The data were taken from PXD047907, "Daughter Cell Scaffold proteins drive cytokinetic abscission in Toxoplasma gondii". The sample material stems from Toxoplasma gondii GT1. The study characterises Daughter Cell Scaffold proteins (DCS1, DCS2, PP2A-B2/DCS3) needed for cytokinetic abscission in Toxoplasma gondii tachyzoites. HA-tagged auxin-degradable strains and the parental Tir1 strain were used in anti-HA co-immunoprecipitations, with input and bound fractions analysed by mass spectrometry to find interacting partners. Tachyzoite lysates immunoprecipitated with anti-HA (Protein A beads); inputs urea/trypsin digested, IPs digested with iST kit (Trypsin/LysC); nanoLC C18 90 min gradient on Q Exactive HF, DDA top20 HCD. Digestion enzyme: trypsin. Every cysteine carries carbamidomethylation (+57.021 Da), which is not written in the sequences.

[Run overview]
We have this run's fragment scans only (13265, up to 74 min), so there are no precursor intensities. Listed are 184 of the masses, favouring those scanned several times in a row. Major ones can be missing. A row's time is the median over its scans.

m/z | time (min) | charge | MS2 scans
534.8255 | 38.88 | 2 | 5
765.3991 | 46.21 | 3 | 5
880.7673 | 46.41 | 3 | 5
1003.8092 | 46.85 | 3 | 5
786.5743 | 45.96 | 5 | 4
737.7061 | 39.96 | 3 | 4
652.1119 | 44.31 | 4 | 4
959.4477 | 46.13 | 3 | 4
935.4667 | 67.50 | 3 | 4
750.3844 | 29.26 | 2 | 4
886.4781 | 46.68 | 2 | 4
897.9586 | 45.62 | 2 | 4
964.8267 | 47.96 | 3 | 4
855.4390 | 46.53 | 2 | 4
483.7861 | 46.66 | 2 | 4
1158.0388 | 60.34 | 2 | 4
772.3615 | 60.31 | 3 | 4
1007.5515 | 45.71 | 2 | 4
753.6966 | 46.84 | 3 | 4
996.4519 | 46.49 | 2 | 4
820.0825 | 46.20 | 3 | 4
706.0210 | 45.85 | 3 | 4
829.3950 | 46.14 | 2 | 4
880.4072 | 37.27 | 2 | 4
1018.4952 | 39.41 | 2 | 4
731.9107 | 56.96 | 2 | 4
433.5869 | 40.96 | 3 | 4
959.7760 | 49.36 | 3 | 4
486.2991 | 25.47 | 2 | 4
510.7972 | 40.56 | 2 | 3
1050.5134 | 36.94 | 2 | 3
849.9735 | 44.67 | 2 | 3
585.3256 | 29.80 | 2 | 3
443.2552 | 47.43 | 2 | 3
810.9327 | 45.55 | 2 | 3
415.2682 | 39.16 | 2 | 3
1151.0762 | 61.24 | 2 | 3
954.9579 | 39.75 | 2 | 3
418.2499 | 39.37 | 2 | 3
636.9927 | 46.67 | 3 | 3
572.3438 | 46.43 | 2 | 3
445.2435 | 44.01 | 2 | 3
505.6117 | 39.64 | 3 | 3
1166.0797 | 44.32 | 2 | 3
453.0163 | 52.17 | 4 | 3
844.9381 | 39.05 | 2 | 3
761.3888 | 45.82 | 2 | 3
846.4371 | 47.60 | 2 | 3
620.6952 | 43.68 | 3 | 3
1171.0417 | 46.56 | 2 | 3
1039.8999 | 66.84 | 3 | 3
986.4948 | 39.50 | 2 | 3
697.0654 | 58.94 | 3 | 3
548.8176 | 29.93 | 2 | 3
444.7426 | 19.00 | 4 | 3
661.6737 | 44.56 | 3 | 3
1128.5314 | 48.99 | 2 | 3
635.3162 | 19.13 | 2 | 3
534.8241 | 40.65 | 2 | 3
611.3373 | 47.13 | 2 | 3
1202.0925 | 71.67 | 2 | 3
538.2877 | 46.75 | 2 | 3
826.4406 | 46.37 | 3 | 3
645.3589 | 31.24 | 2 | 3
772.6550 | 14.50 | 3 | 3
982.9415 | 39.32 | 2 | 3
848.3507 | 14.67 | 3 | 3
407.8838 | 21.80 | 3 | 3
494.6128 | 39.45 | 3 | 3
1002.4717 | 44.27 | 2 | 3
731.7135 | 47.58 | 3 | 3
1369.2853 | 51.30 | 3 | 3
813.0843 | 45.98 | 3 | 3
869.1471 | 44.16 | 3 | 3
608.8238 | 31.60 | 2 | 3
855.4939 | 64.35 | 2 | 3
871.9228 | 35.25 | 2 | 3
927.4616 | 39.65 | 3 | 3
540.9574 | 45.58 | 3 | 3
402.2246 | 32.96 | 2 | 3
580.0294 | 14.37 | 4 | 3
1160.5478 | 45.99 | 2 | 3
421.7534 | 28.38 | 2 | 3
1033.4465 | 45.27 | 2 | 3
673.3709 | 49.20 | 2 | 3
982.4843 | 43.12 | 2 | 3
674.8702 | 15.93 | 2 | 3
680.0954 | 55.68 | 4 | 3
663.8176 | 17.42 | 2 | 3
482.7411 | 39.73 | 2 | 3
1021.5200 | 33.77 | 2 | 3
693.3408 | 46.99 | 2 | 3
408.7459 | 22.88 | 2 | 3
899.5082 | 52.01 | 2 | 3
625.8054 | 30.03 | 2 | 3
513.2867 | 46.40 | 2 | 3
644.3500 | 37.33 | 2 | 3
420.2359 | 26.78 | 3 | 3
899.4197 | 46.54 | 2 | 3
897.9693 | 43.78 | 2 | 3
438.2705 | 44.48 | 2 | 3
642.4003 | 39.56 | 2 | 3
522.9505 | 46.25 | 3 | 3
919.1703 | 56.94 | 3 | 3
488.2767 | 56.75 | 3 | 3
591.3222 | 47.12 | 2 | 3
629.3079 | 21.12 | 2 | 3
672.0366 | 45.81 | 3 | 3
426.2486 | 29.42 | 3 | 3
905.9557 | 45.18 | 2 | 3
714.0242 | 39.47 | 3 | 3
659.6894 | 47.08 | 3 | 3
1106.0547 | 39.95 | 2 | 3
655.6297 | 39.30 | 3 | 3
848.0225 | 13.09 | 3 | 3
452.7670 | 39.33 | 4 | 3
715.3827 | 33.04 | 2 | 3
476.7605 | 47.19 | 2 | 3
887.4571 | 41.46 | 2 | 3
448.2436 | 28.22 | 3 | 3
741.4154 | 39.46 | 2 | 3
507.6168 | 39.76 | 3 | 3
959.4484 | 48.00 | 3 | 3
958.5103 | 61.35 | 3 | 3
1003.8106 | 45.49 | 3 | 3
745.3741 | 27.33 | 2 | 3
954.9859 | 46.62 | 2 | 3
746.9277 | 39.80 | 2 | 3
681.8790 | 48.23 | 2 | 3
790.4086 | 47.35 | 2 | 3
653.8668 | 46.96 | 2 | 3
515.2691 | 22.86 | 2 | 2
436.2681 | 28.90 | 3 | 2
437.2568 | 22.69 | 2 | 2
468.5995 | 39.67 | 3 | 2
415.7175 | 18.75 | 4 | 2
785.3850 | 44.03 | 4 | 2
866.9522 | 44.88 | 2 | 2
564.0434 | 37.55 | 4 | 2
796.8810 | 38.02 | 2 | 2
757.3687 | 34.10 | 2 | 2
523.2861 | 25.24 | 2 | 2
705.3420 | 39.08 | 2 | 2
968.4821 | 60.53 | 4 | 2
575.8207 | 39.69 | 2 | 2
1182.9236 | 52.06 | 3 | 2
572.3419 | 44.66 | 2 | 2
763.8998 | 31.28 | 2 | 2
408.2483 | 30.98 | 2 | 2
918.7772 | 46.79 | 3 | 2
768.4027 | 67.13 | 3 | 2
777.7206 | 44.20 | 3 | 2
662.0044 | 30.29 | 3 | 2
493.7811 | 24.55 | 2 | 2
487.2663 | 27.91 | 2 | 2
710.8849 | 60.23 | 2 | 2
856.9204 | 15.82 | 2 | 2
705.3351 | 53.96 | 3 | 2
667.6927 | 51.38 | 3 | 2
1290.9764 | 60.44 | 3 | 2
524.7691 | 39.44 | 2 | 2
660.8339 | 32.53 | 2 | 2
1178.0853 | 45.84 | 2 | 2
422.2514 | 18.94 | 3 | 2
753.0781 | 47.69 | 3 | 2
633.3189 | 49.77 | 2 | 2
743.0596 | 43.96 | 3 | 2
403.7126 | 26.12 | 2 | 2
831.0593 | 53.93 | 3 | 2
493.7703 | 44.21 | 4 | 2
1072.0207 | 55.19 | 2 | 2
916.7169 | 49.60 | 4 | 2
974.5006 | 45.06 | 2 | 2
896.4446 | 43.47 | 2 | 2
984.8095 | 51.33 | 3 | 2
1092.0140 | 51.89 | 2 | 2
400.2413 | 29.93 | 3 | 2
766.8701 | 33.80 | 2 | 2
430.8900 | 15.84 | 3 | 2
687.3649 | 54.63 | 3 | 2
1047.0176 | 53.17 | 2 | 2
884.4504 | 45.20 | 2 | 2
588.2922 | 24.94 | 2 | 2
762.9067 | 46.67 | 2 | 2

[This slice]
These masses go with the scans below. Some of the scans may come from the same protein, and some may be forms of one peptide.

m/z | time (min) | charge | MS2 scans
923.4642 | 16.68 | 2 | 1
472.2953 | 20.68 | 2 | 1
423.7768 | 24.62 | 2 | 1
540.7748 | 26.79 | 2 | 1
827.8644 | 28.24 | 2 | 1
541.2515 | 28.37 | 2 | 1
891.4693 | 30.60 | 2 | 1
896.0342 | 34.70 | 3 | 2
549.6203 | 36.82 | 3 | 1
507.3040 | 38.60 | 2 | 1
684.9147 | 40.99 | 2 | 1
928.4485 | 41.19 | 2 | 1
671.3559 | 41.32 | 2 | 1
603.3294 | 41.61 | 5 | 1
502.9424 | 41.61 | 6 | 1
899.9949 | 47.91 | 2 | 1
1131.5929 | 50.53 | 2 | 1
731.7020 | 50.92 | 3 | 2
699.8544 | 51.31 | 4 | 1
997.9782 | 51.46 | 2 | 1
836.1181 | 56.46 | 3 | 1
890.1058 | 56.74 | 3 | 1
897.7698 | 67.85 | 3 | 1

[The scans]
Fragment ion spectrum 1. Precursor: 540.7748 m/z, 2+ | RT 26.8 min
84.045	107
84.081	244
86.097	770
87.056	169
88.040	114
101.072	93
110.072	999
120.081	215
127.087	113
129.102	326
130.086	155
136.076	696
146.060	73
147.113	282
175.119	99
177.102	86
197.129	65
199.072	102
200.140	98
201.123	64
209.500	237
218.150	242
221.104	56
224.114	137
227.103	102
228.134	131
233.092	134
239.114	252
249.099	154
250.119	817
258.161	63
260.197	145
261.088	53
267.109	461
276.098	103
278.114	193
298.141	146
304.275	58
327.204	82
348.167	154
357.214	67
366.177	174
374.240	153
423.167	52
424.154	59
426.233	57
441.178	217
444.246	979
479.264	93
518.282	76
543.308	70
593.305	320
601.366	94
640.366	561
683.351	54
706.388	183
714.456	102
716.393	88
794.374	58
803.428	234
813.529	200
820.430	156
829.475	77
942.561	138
Best candidate: NYYPVPEAK, near certain, 99%
Fragment assignments: 84.045 [imm E-H2O]; 84.081 [imm K-NH3]; 87.056 [a_1]; 129.102 [y_1-H2O]; 130.086 [y_1-NH3]; 136.076 [imm Y]; 147.113 [y_1]; 200.140 [y_2-H2O]; 201.123 [y_2-NH3]; 218.150 [y_2]; 250.119 [a_2]; 261.088 [b_2-NH3]; 278.114 [b_2]; 298.141 [int(PEA)]; 423.167 [b_3-H2O]; 424.154 [b_3-NH3]; 426.233 [y_4-H2O]; 441.178 [b_3]; 444.246 [y_4]; 640.366 [y_6]; 803.428 [y_7]

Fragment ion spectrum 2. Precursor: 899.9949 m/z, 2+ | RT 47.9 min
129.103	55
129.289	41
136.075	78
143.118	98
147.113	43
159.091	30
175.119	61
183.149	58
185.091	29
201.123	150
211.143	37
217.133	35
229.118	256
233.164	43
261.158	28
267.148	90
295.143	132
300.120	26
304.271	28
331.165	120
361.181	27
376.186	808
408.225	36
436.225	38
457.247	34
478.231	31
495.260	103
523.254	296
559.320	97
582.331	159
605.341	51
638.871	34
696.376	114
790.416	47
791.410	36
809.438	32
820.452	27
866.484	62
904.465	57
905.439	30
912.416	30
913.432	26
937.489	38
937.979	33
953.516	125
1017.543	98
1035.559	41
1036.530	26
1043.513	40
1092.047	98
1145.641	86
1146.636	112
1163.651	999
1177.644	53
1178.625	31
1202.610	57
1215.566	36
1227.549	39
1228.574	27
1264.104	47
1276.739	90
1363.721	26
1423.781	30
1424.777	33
Best candidate: DIFFIPISGLHGQNLK, near certain, 99%
Fragment assignments: 129.103 [y_1-H2O]; 147.113 [y_1]; 183.149 [int(IP-CO)]; 201.123 [a_2]; 211.143 [int(IP)]; 229.118 [b_2]; 233.164 [int(IF-CO)]; 261.158 [int(IF)]; 267.148 [int(FF-CO)]; 295.143 [int(FF)]; 376.186 [b_3]; 408.225 [int(IFF)]; 495.260 [a_4]; 523.254 [b_4]; 559.320 [y_5]; 582.331 [y_11++]; 605.341 [int(PISGLH)]; 638.871 [y_12++]; 696.376 [y_6]; 866.484 [y_8]; 953.516 [y_9]; 1145.641 [y_11-H2O]; 1146.636 [y_11-H2O iso1]; 1163.651 [y_11]; 1276.739 [y_12]

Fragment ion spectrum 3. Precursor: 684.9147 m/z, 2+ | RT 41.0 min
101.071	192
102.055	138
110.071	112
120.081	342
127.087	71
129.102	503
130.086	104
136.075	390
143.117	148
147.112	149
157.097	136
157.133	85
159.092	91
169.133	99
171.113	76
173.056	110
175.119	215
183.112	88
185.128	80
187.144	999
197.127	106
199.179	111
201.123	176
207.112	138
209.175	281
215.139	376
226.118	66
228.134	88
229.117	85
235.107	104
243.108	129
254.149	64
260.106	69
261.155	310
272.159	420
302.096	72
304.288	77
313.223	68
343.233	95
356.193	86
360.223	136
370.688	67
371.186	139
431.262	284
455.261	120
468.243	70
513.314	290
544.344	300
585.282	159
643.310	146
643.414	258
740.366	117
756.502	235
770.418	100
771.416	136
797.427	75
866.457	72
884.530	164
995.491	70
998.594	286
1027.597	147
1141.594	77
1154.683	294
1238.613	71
Best candidate: TLGVNQLVIAVNK, near certain, 99%
Fragment assignments: 101.071 [imm Q]; 129.102 [y_1-H2O]; 130.086 [y_1-NH3]; 143.117 [int(LG-CO)]; 147.112 [y_1]; 157.097 [int(GV)]; 157.133 [int(IA-CO)]; 171.113 [int(LG)]; 185.128 [int(IA)]; 187.144 [a_2]; 197.127 [b_2-H2O]; 215.139 [b_2]; 243.108 [int(NQ)]; 254.149 [b_3-H2O]; 261.155 [y_2]; 272.159 [b_3]; 356.193 [int(NQL)]; 360.223 [y_3]; 431.262 [y_4]; 455.261 [int(VNQL)]; 468.243 [b_5-NH3]; 544.344 [y_5]; 643.414 [y_6]; 756.502 [y_7]; 998.594 [y_9]; 1154.683 [y_11]

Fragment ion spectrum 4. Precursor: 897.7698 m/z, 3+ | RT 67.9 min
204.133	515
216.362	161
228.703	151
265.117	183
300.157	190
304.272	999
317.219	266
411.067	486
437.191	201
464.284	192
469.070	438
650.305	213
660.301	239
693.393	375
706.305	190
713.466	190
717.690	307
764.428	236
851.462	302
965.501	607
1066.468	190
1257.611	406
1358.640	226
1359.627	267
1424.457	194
Best candidate: SSFGDAIVEAIGWTYENSATQFLGK, very likely, 90%
Fragment assignments: 204.133 [y_2]; 265.117 [int(TY)]; 300.157 [int(DAI)]; 317.219 [y_3]; 464.284 [y_4]; 660.301 [b_7-H2O]; 693.393 [y_6]; 764.428 [y_7]; 851.462 [y_8]; 965.501 [y_9]; 1257.611 [y_11]; 1358.640 [y_12]

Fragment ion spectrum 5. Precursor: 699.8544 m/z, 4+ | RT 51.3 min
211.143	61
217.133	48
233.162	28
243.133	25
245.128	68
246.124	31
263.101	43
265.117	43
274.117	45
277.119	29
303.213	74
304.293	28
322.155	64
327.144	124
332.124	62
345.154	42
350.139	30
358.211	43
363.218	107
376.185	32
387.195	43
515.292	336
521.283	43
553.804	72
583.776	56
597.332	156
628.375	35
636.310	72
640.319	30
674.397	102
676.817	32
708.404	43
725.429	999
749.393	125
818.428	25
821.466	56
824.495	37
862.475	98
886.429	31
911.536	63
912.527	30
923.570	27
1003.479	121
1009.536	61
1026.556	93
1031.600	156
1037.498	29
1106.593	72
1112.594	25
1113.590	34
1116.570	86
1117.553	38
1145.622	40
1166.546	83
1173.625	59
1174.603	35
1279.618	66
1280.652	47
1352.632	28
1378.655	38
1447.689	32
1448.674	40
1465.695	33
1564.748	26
Best candidate: ASWYGTDRPSLFELFDSVPLPDRK, very likely, 90%
Fragment assignments: 211.143 [int(PL)]; 243.133 [int(EL)]; 246.124 [int(SW-CO)]; 263.101 [int(FD)]; 274.117 [int(SW)]; 277.119 [int(FE)]; 303.213 [y_2]; 327.144 [b_3-H2O]; 345.154 [b_3]; 363.218 [y_6++]; 376.185 [int(LFD)]; 515.292 [y_4]; 628.375 [y_5]; 708.404 [y_6-NH3]; 725.429 [y_6]; 824.495 [y_7]; 911.536 [y_8]; 1009.536 [y_9-NH3]; 1026.556 [y_9]; 1173.625 [y_10]

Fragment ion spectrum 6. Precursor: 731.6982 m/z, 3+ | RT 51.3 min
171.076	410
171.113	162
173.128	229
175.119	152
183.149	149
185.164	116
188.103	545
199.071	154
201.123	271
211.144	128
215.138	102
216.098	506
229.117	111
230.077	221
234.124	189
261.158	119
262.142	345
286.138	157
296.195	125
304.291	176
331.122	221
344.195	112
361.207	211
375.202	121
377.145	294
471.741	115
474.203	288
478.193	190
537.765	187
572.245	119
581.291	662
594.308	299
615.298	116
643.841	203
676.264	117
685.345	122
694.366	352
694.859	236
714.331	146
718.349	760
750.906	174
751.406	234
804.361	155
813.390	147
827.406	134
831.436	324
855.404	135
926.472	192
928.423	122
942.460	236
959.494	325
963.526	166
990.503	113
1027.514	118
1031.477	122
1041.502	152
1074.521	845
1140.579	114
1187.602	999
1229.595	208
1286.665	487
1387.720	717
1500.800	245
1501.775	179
Best candidate: NTTDNFLTVIDQLHGYVDK, near certain, 99%
Fragment assignments: 173.128 [int(TV-CO)]; 188.103 [a_2]; 199.071 [b_2-NH3]; 201.123 [int(TV)]; 215.138 [int(LT)]; 216.098 [b_2]; 229.117 [int(ID)]; 230.077 [int(DN)]; 261.158 [int(FL)]; 262.142 [y_2]; 331.122 [int(TDN)]; 361.207 [y_3]; 375.202 [int(NFL)]; 377.145 [int(DNF)]; 471.741 [y_8-NH3++]; 478.193 [int(TDNF)]; 537.765 [y_9++]; 581.291 [y_5]; 594.308 [y_10++]; 643.841 [y_11++]; 676.264 [b_6-NH3]; 694.366 [y_12++]; 718.349 [y_6]; 750.906 [y_13++]; 751.406 [y_13++ iso1]; 831.436 [y_7]; 942.460 [y_8-NH3]; 959.494 [y_8]; 1074.521 [y_9]; 1187.602 [y_10]; 1286.665 [y_11]; 1387.720 [y_12]; 1500.800 [y_13]

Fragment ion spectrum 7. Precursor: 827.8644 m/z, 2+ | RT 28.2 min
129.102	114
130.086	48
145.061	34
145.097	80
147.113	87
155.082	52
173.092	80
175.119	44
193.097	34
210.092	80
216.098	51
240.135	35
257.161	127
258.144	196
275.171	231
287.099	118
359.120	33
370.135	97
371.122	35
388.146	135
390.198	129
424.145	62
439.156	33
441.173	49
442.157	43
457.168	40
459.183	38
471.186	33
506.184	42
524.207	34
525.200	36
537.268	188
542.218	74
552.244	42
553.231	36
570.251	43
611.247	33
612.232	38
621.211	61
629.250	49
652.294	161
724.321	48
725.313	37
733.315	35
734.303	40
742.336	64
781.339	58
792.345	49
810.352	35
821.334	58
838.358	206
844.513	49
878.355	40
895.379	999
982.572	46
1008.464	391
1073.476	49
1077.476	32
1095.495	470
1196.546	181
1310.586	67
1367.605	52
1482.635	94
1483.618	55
Best candidate: unassigned

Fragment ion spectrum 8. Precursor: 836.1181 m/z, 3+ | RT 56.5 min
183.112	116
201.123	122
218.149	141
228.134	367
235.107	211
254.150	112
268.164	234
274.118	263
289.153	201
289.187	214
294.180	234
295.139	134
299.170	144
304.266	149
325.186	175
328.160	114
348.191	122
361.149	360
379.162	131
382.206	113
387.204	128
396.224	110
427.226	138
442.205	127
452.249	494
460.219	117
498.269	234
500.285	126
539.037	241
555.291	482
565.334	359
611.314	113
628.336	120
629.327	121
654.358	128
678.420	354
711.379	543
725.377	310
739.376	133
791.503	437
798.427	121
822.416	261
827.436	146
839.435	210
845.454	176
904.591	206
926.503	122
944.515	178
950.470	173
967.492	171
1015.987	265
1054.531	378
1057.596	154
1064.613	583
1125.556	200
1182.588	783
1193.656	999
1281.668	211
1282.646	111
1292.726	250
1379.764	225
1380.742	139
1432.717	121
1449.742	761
Best candidate: GVAAGAASLFVLPAVGASQQGVGGFFK, near certain, 99%
Fragment assignments: 183.112 [int(SL-H2O)]; 201.123 [int(SL)]; 228.134 [b_3]; 268.164 [int(PAV)]; 294.180 [y_2]; 299.170 [b_4]; 325.186 [int(PAVG)]; 348.191 [int(SLF)]; 396.224 [int(PAVGA)]; 427.226 [b_6]; 498.269 [b_7]; 555.291 [y_5]; 654.358 [y_6]; 711.379 [y_7]; 725.377 [y_15++]; 822.416 [y_8-NH3]; 827.436 [b_10-H2O]; 839.435 [y_8]; 845.454 [b_10]; 926.503 [b_11-H2O]; 944.515 [b_11]; 950.470 [y_9-NH3]; 967.492 [y_9]; 1054.531 [y_10]; 1057.596 [b_12]; 1125.556 [y_11]; 1182.588 [y_12]; 1281.668 [y_13]; 1432.717 [y_15-NH3]; 1449.742 [y_15]

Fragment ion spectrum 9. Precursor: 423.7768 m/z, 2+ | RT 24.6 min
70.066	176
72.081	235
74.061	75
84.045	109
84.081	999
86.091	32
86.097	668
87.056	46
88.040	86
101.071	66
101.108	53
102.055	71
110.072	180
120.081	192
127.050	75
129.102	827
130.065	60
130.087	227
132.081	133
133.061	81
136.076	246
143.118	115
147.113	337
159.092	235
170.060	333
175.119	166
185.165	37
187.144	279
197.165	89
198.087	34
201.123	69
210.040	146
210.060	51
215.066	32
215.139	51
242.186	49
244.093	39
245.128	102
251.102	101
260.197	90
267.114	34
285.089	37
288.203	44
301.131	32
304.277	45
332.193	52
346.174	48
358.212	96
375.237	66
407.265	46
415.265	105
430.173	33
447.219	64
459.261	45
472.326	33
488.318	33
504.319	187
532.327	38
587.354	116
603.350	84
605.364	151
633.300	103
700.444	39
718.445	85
Best candidate: KLTPFLK, near certain, 99%
Fragment assignments: 70.066 [imm P]; 74.061 [imm T]; 84.081 [imm K-NH3]; 86.097 [imm L/I]; 101.108 [a_1]; 120.081 [imm F]; 129.102 [y_1-H2O]; 130.087 [y_1-NH3]; 147.113 [y_1]; 242.186 [b_2]; 260.197 [y_2]; 346.174 [int(TPF)]; 358.212 [int(PFL)]; 407.265 [y_3]; 415.265 [precursor-NH3++]; 459.261 [int(LTPF)]; 504.319 [y_4]; 587.354 [b_5]; 605.364 [y_5]; 700.444 [b_6]; 718.445 [y_6]

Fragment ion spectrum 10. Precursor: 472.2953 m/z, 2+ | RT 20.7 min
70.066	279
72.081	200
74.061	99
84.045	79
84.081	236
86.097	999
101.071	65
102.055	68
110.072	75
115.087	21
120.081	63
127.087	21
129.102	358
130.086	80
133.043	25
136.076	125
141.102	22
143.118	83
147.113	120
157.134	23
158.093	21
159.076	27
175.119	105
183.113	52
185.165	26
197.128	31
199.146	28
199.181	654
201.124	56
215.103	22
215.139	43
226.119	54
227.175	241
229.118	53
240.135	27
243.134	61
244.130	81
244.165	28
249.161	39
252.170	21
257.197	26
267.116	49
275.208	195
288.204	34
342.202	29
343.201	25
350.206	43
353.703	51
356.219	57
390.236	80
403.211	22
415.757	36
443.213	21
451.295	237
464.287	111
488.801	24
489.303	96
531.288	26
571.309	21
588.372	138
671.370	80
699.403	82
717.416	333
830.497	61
Best candidate: LLEVVDKK, near certain, 99%
Fragment assignments: 72.081 [imm V]; 84.045 [imm E-H2O]; 84.081 [imm K-NH3]; 86.097 [imm L/I]; 102.055 [imm E]; 129.102 [y_1-H2O]; 130.086 [y_1-NH3]; 147.113 [y_1]; 199.146 [int(VV)]; 199.181 [a_2]; 201.124 [int(EV-CO)]; 215.103 [int(VD)]; 215.139 [int(LE-CO)]; 227.175 [b_2]; 229.118 [int(EV)]; 243.134 [int(LE)]; 244.130 [int(DK)]; 257.197 [y_2-H2O]; 275.208 [y_2]; 342.202 [int(LEV)]; 343.201 [int(VDK)]; 350.206 [y_6-H2O++]; 356.219 [b_3]; 390.236 [y_3]; 415.757 [y_7++]; 443.213 [int(EVVD)]; 489.303 [y_4]; 588.372 [y_5]; 699.403 [y_6-H2O]; 717.416 [y_6]; 830.497 [y_7]

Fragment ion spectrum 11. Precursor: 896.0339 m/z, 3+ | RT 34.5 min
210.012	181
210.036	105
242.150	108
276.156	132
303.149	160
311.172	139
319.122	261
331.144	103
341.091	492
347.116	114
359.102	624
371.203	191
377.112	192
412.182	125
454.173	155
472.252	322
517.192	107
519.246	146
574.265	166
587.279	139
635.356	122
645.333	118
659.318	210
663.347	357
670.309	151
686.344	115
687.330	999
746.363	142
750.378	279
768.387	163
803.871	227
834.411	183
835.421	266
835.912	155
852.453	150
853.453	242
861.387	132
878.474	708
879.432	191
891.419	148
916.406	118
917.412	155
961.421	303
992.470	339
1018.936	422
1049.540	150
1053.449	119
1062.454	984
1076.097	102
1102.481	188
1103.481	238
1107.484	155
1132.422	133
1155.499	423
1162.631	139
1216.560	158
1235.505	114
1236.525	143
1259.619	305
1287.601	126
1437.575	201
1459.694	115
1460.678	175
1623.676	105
Best candidate: ESCWSDEADDRVEDTGFPANEEK, near certain, 99%
Fragment assignments: 276.156 [y_2]; 319.122 [int(CW-CO)]; 347.116 [int(CW)]; 359.102 [b_3-H2O]; 371.203 [int(DRV)]; 377.112 [b_3]; 412.182 [int(PANE)]; 519.246 [y_4]; 670.309 [y_6-NH3]; 687.330 [y_6]; 746.363 [y_13++]; 803.871 [y_14++]; 834.411 [y_7]; 861.387 [y_15++]; 891.419 [y_8]; 961.421 [y_17++]; 992.470 [y_9]; 1018.936 [y_18++]; 1053.449 [y_19-H2O++]; 1062.454 [y_19++]; 1107.484 [y_10]; 1155.499 [y_20++]; 1235.505 [y_21++]; 1236.525 [y_11]

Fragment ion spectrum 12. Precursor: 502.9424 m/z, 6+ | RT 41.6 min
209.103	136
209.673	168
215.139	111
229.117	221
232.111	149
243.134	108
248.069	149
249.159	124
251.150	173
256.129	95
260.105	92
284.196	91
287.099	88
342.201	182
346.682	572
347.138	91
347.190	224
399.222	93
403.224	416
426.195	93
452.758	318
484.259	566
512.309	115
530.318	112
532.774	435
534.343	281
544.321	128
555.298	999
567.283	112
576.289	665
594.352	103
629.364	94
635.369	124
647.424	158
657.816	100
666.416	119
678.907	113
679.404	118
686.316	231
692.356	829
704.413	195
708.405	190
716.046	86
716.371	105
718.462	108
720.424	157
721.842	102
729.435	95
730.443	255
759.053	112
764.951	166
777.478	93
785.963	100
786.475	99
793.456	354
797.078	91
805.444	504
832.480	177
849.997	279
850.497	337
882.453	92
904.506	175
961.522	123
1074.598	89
Best candidate: LGIVELLEHRPLVTAGYSCVLHAHTAR, near certain, 99%
Fragment assignments: 209.103 [int(HA)]; 215.139 [int(EL-CO)]; 229.117 [int(VE)]; 232.111 [int(CV-CO)]; 243.134 [int(EL)]; 248.069 [int(SC)]; 251.150 [int(LH)]; 260.105 [int(CV)]; 284.196 [b_3]; 342.201 [int(IVE)]; 346.682 [y_6++]; 347.138 [int(SCV)]; 399.222 [int(GIVE)]; 403.224 [y_7++]; 452.758 [y_8++]; 484.259 [y_4]; 512.309 [b_5]; 532.774 [y_9++]; 555.298 [y_5]; 567.283 [y_10-H2O++]; 576.289 [y_10++]; 629.364 [b_11++]; 657.816 [y_11++]; 692.356 [y_6]; 716.046 [y_19+++]; 721.842 [y_13++]; 759.053 [y_20+++]; 785.963 [b_14++]; 805.444 [y_7]; 849.997 [b_16++]; 850.497 [b_16++ iso1]; 904.506 [y_8]

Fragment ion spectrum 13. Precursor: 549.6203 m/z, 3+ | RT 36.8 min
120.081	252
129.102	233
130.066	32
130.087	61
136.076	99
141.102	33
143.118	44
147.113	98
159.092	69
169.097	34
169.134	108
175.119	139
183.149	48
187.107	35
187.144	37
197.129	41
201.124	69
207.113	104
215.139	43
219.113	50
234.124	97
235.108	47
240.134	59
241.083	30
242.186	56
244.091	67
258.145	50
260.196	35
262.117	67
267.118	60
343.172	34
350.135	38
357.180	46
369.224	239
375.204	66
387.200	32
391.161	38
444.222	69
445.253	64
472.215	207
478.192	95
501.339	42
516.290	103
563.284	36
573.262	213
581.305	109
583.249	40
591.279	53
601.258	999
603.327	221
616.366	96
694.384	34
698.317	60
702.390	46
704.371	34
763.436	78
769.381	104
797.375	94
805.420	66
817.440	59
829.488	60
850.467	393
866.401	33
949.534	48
Best candidate: RGEEEPVSFDQILK, near certain, 99%
Fragment assignments: 120.081 [imm F]; 129.102 [y_1-H2O]; 130.087 [y_1-NH3]; 147.113 [y_1]; 169.097 [int(VS-H2O)]; 169.134 [int(PV-CO)]; 187.107 [int(VS)]; 187.144 [y_3++]; 197.129 [int(PV)]; 207.113 [int(SF-CO)]; 235.108 [int(SF)]; 242.186 [y_2-H2O]; 244.091 [int(DQ)]; 260.196 [y_2]; 343.172 [b_3]; 350.135 [int(SFD)]; 391.161 [int(FDQ)]; 444.222 [a_4]; 472.215 [b_4]; 478.192 [int(SFDQ)]; 501.339 [y_4]; 573.262 [a_5]; 583.249 [b_5-H2O]; 601.258 [b_5]; 616.366 [y_5]; 763.436 [y_6]; 769.381 [a_7]; 797.375 [b_7]; 850.467 [y_7]; 866.401 [b_8-H2O]; 949.534 [y_8]

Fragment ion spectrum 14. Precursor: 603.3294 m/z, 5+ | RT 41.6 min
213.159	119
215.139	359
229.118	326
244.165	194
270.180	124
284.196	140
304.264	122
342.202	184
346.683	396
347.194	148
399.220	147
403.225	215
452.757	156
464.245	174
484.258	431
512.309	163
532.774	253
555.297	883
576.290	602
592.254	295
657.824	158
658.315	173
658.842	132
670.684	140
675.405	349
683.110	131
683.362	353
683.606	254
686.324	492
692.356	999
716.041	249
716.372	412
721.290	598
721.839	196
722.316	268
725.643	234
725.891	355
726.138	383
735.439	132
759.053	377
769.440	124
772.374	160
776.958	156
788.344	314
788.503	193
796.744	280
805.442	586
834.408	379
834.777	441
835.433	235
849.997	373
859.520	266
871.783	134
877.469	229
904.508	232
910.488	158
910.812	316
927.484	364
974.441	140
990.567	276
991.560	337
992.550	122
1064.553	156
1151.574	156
The same neutral mass as scan 12, at another charge and at about the same time. Shared peaks include that scan's y_8, y_8++, y_9++, y_10++, y_11++, y_13++, y_19+++ and y_20+++.
Best candidate: LGIVELLEHRPLVTAGYSCVLHAHTAR, near certain, 99%
Fragment assignments: 213.159 [int(IV)]; 229.118 [int(VE)]; 270.180 [int(GIV)]; 284.196 [b_3]; 342.202 [int(IVE)]; 346.683 [y_6++]; 403.225 [y_7++]; 452.757 [y_8++]; 484.258 [y_4]; 512.309 [b_5]; 532.774 [y_9++]; 555.297 [y_5]; 576.290 [y_10++]; 657.824 [y_11++]; 686.324 [y_12++]; 692.356 [y_6]; 716.041 [y_19+++]; 716.372 [y_19+++ iso1]; 721.839 [y_13++]; 735.439 [b_13++]; 759.053 [y_20+++]; 772.374 [y_14++]; 776.958 [b_14-H2O++]; 796.744 [y_21+++]; 805.442 [y_7]; 849.997 [b_16++]; 877.469 [y_23+++]; 904.508 [y_8]; 910.488 [y_24+++]; 1064.553 [y_9]; 1151.574 [y_10]

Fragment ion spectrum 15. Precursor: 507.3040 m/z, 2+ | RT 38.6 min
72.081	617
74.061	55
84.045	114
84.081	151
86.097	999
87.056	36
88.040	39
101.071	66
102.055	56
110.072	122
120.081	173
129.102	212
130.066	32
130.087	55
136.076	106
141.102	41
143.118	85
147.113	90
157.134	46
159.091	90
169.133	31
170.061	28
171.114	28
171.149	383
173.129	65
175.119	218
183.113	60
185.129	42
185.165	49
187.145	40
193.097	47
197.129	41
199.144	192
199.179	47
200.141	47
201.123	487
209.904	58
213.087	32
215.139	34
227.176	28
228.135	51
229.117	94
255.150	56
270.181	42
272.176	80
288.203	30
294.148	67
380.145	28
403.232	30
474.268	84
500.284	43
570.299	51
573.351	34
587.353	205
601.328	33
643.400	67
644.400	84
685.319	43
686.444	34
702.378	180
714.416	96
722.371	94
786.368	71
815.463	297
Best candidate: VVLDLAIDR, near certain, 99%
Fragment assignments: 72.081 [imm V]; 86.097 [imm L/I]; 88.040 [imm D]; 157.134 [int(LA-CO)]; 171.149 [a_2]; 175.119 [y_1]; 185.129 [int(LA)]; 199.144 [b_2]; 201.123 [int(LD-CO)]; 229.117 [int(LD)]; 403.232 [y_3]; 474.268 [y_4]; 587.353 [y_5]; 702.378 [y_6]; 815.463 [y_7]

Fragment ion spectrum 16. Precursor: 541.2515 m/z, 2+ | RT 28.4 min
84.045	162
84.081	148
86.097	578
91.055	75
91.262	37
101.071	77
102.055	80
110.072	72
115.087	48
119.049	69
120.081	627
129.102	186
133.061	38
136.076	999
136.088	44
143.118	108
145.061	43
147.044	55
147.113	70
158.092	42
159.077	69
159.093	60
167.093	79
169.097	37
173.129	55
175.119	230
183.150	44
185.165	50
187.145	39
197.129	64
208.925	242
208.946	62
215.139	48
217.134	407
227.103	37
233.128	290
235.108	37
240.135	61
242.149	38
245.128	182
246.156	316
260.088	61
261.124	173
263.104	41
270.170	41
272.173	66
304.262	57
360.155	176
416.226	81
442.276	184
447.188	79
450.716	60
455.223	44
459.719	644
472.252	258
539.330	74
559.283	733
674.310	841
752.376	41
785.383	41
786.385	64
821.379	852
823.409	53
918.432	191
Best candidate: YPFDSPEAR, near certain, 99%
Fragment assignments: 84.045 [imm E-H2O]; 102.055 [imm E]; 120.081 [imm F]; 136.076 [imm Y]; 158.092 [y_1-NH3]; 175.119 [y_1]; 217.134 [int(PF-CO)]; 227.103 [int(PE)]; 233.128 [a_2]; 235.108 [int(FD-CO)]; 245.128 [int(PF)]; 246.156 [y_2]; 261.124 [b_2]; 263.104 [int(FD)]; 360.155 [int(PFD)]; 447.188 [int(PFDS)]; 450.716 [y_8-H2O++]; 455.223 [y_4-NH3]; 459.719 [y_8++]; 472.252 [y_4]; 559.283 [y_5]; 674.310 [y_6]; 821.379 [y_7]; 918.432 [y_8]

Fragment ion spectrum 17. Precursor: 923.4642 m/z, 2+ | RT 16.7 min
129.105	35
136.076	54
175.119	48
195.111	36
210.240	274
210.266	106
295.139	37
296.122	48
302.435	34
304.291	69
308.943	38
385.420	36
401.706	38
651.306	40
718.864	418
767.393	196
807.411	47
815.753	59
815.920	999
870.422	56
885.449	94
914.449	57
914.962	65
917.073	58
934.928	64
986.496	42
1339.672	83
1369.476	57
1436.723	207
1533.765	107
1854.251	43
Best candidate: QSPPPPQQTPQQTQQR, very likely, 90%
Fragment assignments: 175.119 [y_1]; 195.111 [int(PP)]; 295.139 [b_3-H2O]; 296.122 [b_3-NH3]; 718.864 [y_12++]; 767.393 [y_13++]; 807.411 [y_14-NH3++]; 815.920 [y_14++]; 885.449 [y_7]; 914.449 [precursor-H2O++]; 914.962 [precursor-NH3++]; 986.496 [y_8]; 1339.672 [y_11]; 1436.723 [y_12]; 1533.765 [y_13]

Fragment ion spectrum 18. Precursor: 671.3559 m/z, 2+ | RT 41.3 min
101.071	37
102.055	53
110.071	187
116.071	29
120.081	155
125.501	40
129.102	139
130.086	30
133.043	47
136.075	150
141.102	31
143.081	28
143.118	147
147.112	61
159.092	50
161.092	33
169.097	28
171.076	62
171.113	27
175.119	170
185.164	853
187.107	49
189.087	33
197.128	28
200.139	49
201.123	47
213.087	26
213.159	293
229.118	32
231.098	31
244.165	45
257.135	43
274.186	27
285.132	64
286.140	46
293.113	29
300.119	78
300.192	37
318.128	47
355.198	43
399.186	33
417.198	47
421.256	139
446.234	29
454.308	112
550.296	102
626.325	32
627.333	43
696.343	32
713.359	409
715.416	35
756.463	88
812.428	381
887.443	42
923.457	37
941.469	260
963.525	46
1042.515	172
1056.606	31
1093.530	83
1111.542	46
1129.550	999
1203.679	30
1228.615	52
Best candidate: LVSTEVYEFVR, near certain, 99%
Fragment assignments: 102.055 [imm E]; 120.081 [imm F]; 136.075 [imm Y]; 161.092 [int(ST-CO)]; 169.097 [int(VS-H2O)]; 171.076 [int(ST-H2O)]; 175.119 [y_1]; 185.164 [a_2]; 187.107 [int(VS)]; 189.087 [int(ST)]; 201.123 [int(EV-CO)]; 213.087 [int(TE-H2O)]; 213.159 [b_2]; 229.118 [int(EV)]; 231.098 [int(TE)]; 274.186 [y_2]; 293.113 [int(YE)]; 300.119 [int(STE-H2O)]; 300.192 [b_3]; 318.128 [int(STE)]; 417.198 [int(VSTE)]; 421.256 [y_3]; 550.296 [y_4]; 713.359 [y_5]; 812.428 [y_6]; 923.457 [y_7-H2O]; 941.469 [y_7]; 1042.515 [y_8]; 1111.542 [y_9-H2O]; 1129.550 [y_9]; 1228.615 [y_10]

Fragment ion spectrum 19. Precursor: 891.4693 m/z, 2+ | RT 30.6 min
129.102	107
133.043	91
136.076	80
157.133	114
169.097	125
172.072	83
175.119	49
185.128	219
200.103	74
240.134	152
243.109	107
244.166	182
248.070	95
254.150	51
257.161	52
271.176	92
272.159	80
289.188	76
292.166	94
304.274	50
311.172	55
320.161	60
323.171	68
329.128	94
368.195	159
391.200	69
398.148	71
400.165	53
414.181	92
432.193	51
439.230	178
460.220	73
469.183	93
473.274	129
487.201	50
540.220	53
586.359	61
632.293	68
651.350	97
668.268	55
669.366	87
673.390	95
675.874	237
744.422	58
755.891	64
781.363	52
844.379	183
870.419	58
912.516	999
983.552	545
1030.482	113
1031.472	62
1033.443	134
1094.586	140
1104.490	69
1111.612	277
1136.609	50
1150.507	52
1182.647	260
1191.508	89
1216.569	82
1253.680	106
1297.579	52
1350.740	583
Best candidate: ALSCPAAQAPAASLGTAPK, near certain, 99%
Fragment assignments: 129.102 [y_1-H2O]; 133.043 [imm C(cam)]; 157.133 [a_2]; 169.097 [int(PA)]; 185.128 [b_2]; 200.103 [int(AQ)]; 240.134 [int(PAA)]; 244.166 [y_2]; 248.070 [int(SC)]; 254.150 [b_3-H2O]; 272.159 [b_3]; 311.172 [int(APAA)]; 329.128 [int(CPA)]; 368.195 [int(PAAQ)]; 400.165 [int(CPAA)]; 414.181 [b_4-H2O]; 432.193 [b_4]; 439.230 [int(PAAQA)]; 473.274 [y_5]; 586.359 [y_6]; 673.390 [y_7]; 675.874 [y_15++]; 744.422 [y_8]; 755.891 [y_16++]; 781.363 [b_8-H2O]; 870.419 [b_9]; 912.516 [y_10]; 983.552 [y_11]; 1094.586 [y_12-NH3]; 1111.612 [y_12]; 1182.647 [y_13]; 1253.680 [y_14]; 1350.740 [y_15]

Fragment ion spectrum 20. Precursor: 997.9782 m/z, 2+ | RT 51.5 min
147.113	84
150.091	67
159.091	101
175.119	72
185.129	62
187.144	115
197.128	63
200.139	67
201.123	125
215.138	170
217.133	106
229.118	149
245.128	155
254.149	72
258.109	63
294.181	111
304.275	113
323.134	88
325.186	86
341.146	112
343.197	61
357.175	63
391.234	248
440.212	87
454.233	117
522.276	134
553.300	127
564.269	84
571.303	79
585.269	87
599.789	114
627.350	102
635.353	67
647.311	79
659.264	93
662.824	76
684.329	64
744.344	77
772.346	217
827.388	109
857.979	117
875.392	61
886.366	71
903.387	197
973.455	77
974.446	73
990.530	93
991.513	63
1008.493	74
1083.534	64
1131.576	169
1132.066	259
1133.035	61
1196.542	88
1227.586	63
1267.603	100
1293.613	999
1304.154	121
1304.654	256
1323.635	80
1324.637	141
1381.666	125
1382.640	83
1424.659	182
Best candidate: VEAGTLMPGMNCVLMPFK, near certain, 99%
Fragment assignments: 147.113 [y_1]; 201.123 [a_2]; 229.118 [b_2]; 258.109 [int(EAG)]; 294.181 [y_2]; 343.197 [int(AGTL)]; 357.175 [b_4]; 391.234 [y_3]; 440.212 [b_5-H2O]; 522.276 [y_4]; 553.300 [b_6-H2O]; 571.303 [b_6]; 635.353 [y_5]; 647.311 [y_11++]; 659.264 [int(PGMNCV)]; 684.329 [b_7-H2O]; 1008.493 [y_8]; 1196.542 [y_10]; 1293.613 [y_11]; 1424.659 [y_12]

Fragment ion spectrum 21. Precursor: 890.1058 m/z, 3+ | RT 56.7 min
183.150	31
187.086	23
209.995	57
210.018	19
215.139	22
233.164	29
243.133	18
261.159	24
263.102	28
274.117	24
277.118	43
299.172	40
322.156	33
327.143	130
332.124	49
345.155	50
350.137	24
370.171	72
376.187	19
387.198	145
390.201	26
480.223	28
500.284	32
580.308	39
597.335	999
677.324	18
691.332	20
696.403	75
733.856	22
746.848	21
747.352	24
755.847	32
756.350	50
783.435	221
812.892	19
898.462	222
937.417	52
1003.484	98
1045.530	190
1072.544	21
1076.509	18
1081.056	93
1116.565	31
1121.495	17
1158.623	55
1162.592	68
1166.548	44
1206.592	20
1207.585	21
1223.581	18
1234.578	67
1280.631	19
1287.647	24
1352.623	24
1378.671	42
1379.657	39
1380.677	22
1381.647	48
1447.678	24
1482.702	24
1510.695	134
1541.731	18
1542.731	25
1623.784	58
Compared with scan 5, this peptide measures about 128.09 Da lighter. Shared peaks include scan 5's b_3. Shifted by that mass, divided by the ion's charge: scan 5's y_4 to 387.198 (y_3 here), y_5 to 500.284 (y_4 here), y_6 to 597.335 (y_5 here), y_6++ to 299.172 (y_5++ here), y_7 to 696.403 (y_6 here).
Best candidate: ASWYGTDRPSLFELFDSVPLPDR, near certain, 99%
Fragment assignments: 215.139 [int(EL-CO)]; 233.164 [int(LF-CO)]; 243.133 [int(EL)]; 261.159 [int(LF)]; 263.102 [int(FD)]; 274.117 [int(SW)]; 277.118 [int(FE)]; 299.172 [y_5++]; 327.143 [b_3-H2O]; 332.124 [int(FDS-H2O)]; 345.155 [b_3]; 350.137 [int(FDS)]; 370.171 [y_3-NH3]; 376.187 [int(LFD)]; 387.198 [y_3]; 390.201 [int(LFE)]; 500.284 [y_4]; 580.308 [y_5-NH3]; 597.335 [y_5]; 691.332 [b_12++]; 696.403 [y_6]; 746.848 [b_13-H2O++]; 747.352 [b_13-NH3++]; 755.847 [b_13++]; 756.350 [b_13++ iso1]; 783.435 [y_7]; 898.462 [y_8]; 937.417 [b_8]; 1045.530 [y_9]; 1072.544 [y_19-NH3++]; 1076.509 [b_19-NH3++]; 1081.056 [y_19++]; 1121.495 [b_10]; 1158.623 [y_10]; 1162.592 [y_20++]; 1206.592 [a_11]; 1207.585 [a_11 iso1]; 1234.578 [b_11]; 1287.647 [y_11]; 1381.647 [b_12]; 1482.702 [a_13]; 1510.695 [b_13]; 1623.784 [b_14]

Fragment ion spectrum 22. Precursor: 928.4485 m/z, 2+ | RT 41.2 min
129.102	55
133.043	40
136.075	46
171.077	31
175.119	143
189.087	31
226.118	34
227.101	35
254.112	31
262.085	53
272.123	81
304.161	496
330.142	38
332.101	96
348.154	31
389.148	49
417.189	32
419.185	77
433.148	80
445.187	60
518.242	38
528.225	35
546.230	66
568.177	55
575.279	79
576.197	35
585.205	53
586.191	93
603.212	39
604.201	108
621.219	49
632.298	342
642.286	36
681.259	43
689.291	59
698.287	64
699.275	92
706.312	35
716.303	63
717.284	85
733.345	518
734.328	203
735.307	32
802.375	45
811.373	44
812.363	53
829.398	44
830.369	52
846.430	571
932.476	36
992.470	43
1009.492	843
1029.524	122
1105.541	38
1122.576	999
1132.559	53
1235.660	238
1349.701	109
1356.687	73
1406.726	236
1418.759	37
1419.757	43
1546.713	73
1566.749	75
Best candidate: STTCGNILYLTGGVDER, near certain, 99%
Fragment assignments: 133.043 [imm C(cam)]; 136.075 [imm Y]; 171.077 [b_2-H2O]; 175.119 [y_1]; 189.087 [b_2]; 262.085 [int(TC)]; 272.123 [b_3-H2O]; 304.161 [y_2]; 332.101 [int(CGN)]; 419.185 [y_3]; 433.148 [int(TCGN)]; 445.187 [int(CGNI)]; 575.279 [y_5]; 603.212 [b_6-H2O]; 604.201 [b_6-NH3]; 632.298 [y_6]; 716.303 [b_7-H2O]; 717.284 [b_7-NH3]; 733.345 [y_7]; 830.369 [b_8-NH3]; 846.430 [y_8]; 1009.492 [y_9]; 1105.541 [b_10-H2O]; 1122.576 [y_10]; 1235.660 [y_11]; 1349.701 [y_12]; 1406.726 [y_13]; 1566.749 [y_14]

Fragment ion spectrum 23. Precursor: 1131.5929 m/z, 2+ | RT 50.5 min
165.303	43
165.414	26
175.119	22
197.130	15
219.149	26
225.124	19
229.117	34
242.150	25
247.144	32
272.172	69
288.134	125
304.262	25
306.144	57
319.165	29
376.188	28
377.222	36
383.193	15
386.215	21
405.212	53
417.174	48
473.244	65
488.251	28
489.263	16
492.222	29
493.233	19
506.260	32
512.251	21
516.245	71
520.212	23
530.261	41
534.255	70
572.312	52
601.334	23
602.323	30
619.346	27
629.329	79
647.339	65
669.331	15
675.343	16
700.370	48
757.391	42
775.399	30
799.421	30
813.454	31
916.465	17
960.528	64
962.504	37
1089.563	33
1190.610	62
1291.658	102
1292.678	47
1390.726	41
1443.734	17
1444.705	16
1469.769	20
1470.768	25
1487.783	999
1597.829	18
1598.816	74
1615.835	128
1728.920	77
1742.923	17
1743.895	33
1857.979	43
Best candidate: GTFVELQPVTTEFLQVSNPR, near certain, 99%
Fragment assignments: 175.119 [y_1]; 197.130 [int(PV)]; 219.149 [int(FV-CO)]; 229.117 [int(VE)]; 242.150 [int(LQ)]; 247.144 [int(FV)]; 272.172 [y_2]; 288.134 [b_3-H2O]; 306.144 [b_3]; 376.188 [int(FVE)]; 386.215 [y_3]; 405.212 [b_4]; 473.244 [y_4]; 506.260 [a_5]; 516.245 [b_5-H2O]; 534.255 [b_5]; 572.312 [y_5]; 619.346 [a_6]; 629.329 [b_6-H2O]; 647.339 [b_6]; 700.370 [y_6]; 757.391 [b_7-H2O]; 775.399 [b_7]; 799.421 [y_14-H2O++]; 813.454 [y_7]; 960.528 [y_8]; 1089.563 [y_9]; 1190.610 [y_10]; 1291.658 [y_11]; 1390.726 [y_12]; 1469.769 [y_13-H2O]; 1470.768 [y_13-NH3]; 1487.783 [y_13]; 1597.829 [y_14-H2O]; 1598.816 [y_14-NH3]; 1615.835 [y_14]; 1728.920 [y_15]; 1857.979 [y_16]

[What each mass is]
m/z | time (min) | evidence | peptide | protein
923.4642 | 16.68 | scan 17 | QSPPPPQQTPQQTQQR | Emp24/gp25L/p24 family protein (S7W275)
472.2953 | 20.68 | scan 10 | LLEVVDKK | Putative elongation factor Tu (S7UJX2)
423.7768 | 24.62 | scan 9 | KLTPFLK | Putative elongation factor Tu (S7UJX2)
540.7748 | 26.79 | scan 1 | NYYPVPEAK | Ribonucleoside-diphosphate reductase (A0A125YNJ0)
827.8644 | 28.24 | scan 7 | unknown | -
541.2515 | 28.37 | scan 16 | YPFDSPEAR | Ribonucleoside-diphosphate reductase (A0A125YNJ0)
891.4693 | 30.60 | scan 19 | ALSCPAAQAPAASLGTAPK | Putative elongation factor Tu (S7UJX2)
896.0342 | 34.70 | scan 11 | ESCWSDEADDRVEDTGFPANEEK | Putative elongation factor Tu (S7UJX2)
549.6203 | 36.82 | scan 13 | RGEEEPVSFDQILK | Ribonucleoside-diphosphate reductase (A0A125YNJ0)
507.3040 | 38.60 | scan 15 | VVLDLAIDR | Ribonucleoside-diphosphate reductase (A0A125YNJ0)
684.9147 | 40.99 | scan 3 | TLGVNQLVIAVNK | Putative elongation factor Tu (S7UJX2)
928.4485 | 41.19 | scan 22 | STTCGNILYLTGGVDER | Putative elongation factor Tu (S7UJX2)
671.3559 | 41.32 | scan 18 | LVSTEVYEFVR | Ribonucleoside-diphosphate reductase (A0A125YNJ0)
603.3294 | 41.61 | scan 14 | LGIVELLEHRPLVTAGYSCVLHAHTAR | Putative elongation factor Tu (S7UJX2)
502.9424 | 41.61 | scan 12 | LGIVELLEHRPLVTAGYSCVLHAHTAR | Putative elongation factor Tu (S7UJX2)
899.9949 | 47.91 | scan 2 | DIFFIPISGLHGQNLK | Putative elongation factor Tu (S7UJX2)
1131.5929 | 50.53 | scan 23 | GTFVELQPVTTEFLQVSNPR | Ubiquitin fusion degradation protein UFD1CY (S7V405)
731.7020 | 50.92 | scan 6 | NTTDNFLTVIDQLHGYVDK | Ribonucleoside-diphosphate reductase (A0A125YNJ0)
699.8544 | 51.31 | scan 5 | ASWYGTDRPSLFELFDSVPLPDRK | Putative elongation factor Tu (S7UJX2)
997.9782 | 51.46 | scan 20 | VEAGTLMPGMNCVLMPFK | Putative elongation factor Tu (S7UJX2)
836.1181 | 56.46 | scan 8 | GVAAGAASLFVLPAVGASQQGVGGFFK | DnaJ domain-containing protein (S7WGW8)
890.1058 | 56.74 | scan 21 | ASWYGTDRPSLFELFDSVPLPDR | Putative elongation factor Tu (S7UJX2)
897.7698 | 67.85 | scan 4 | SSFGDAIVEAIGWTYENSATQFLGK | DnaJ domain-containing protein (S7WGW8)

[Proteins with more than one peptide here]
- Scans 1, 6, 13, 15, 16 and 18: 6 peptides of Ribonucleoside-diphosphate reductase (TGGT1_294640, A0A125YNJ0). These scans cover residues 66-79, 147-165, 172-182, 542-550, 575-583 and 749-757 of its 877 residues.
- Scans 2, 3, 5, 9, 10, 11, 12, 14, 19, 20, 21 and 22: 11 peptides of Putative elongation factor Tu (TGGT1_320570, S7UJX2). These scans cover residues 35-53, 79-101, 163-179, 284-296, 315-321, 330-345, 360-383, 407-424, 483-509 and 517-524 of its 586 residues.
- Scans 4 and 8: 2 peptides of DnaJ domain-containing protein (TGGT1_246340, S7WGW8). These scans cover residues 329-355 and 632-656 of its 877 residues.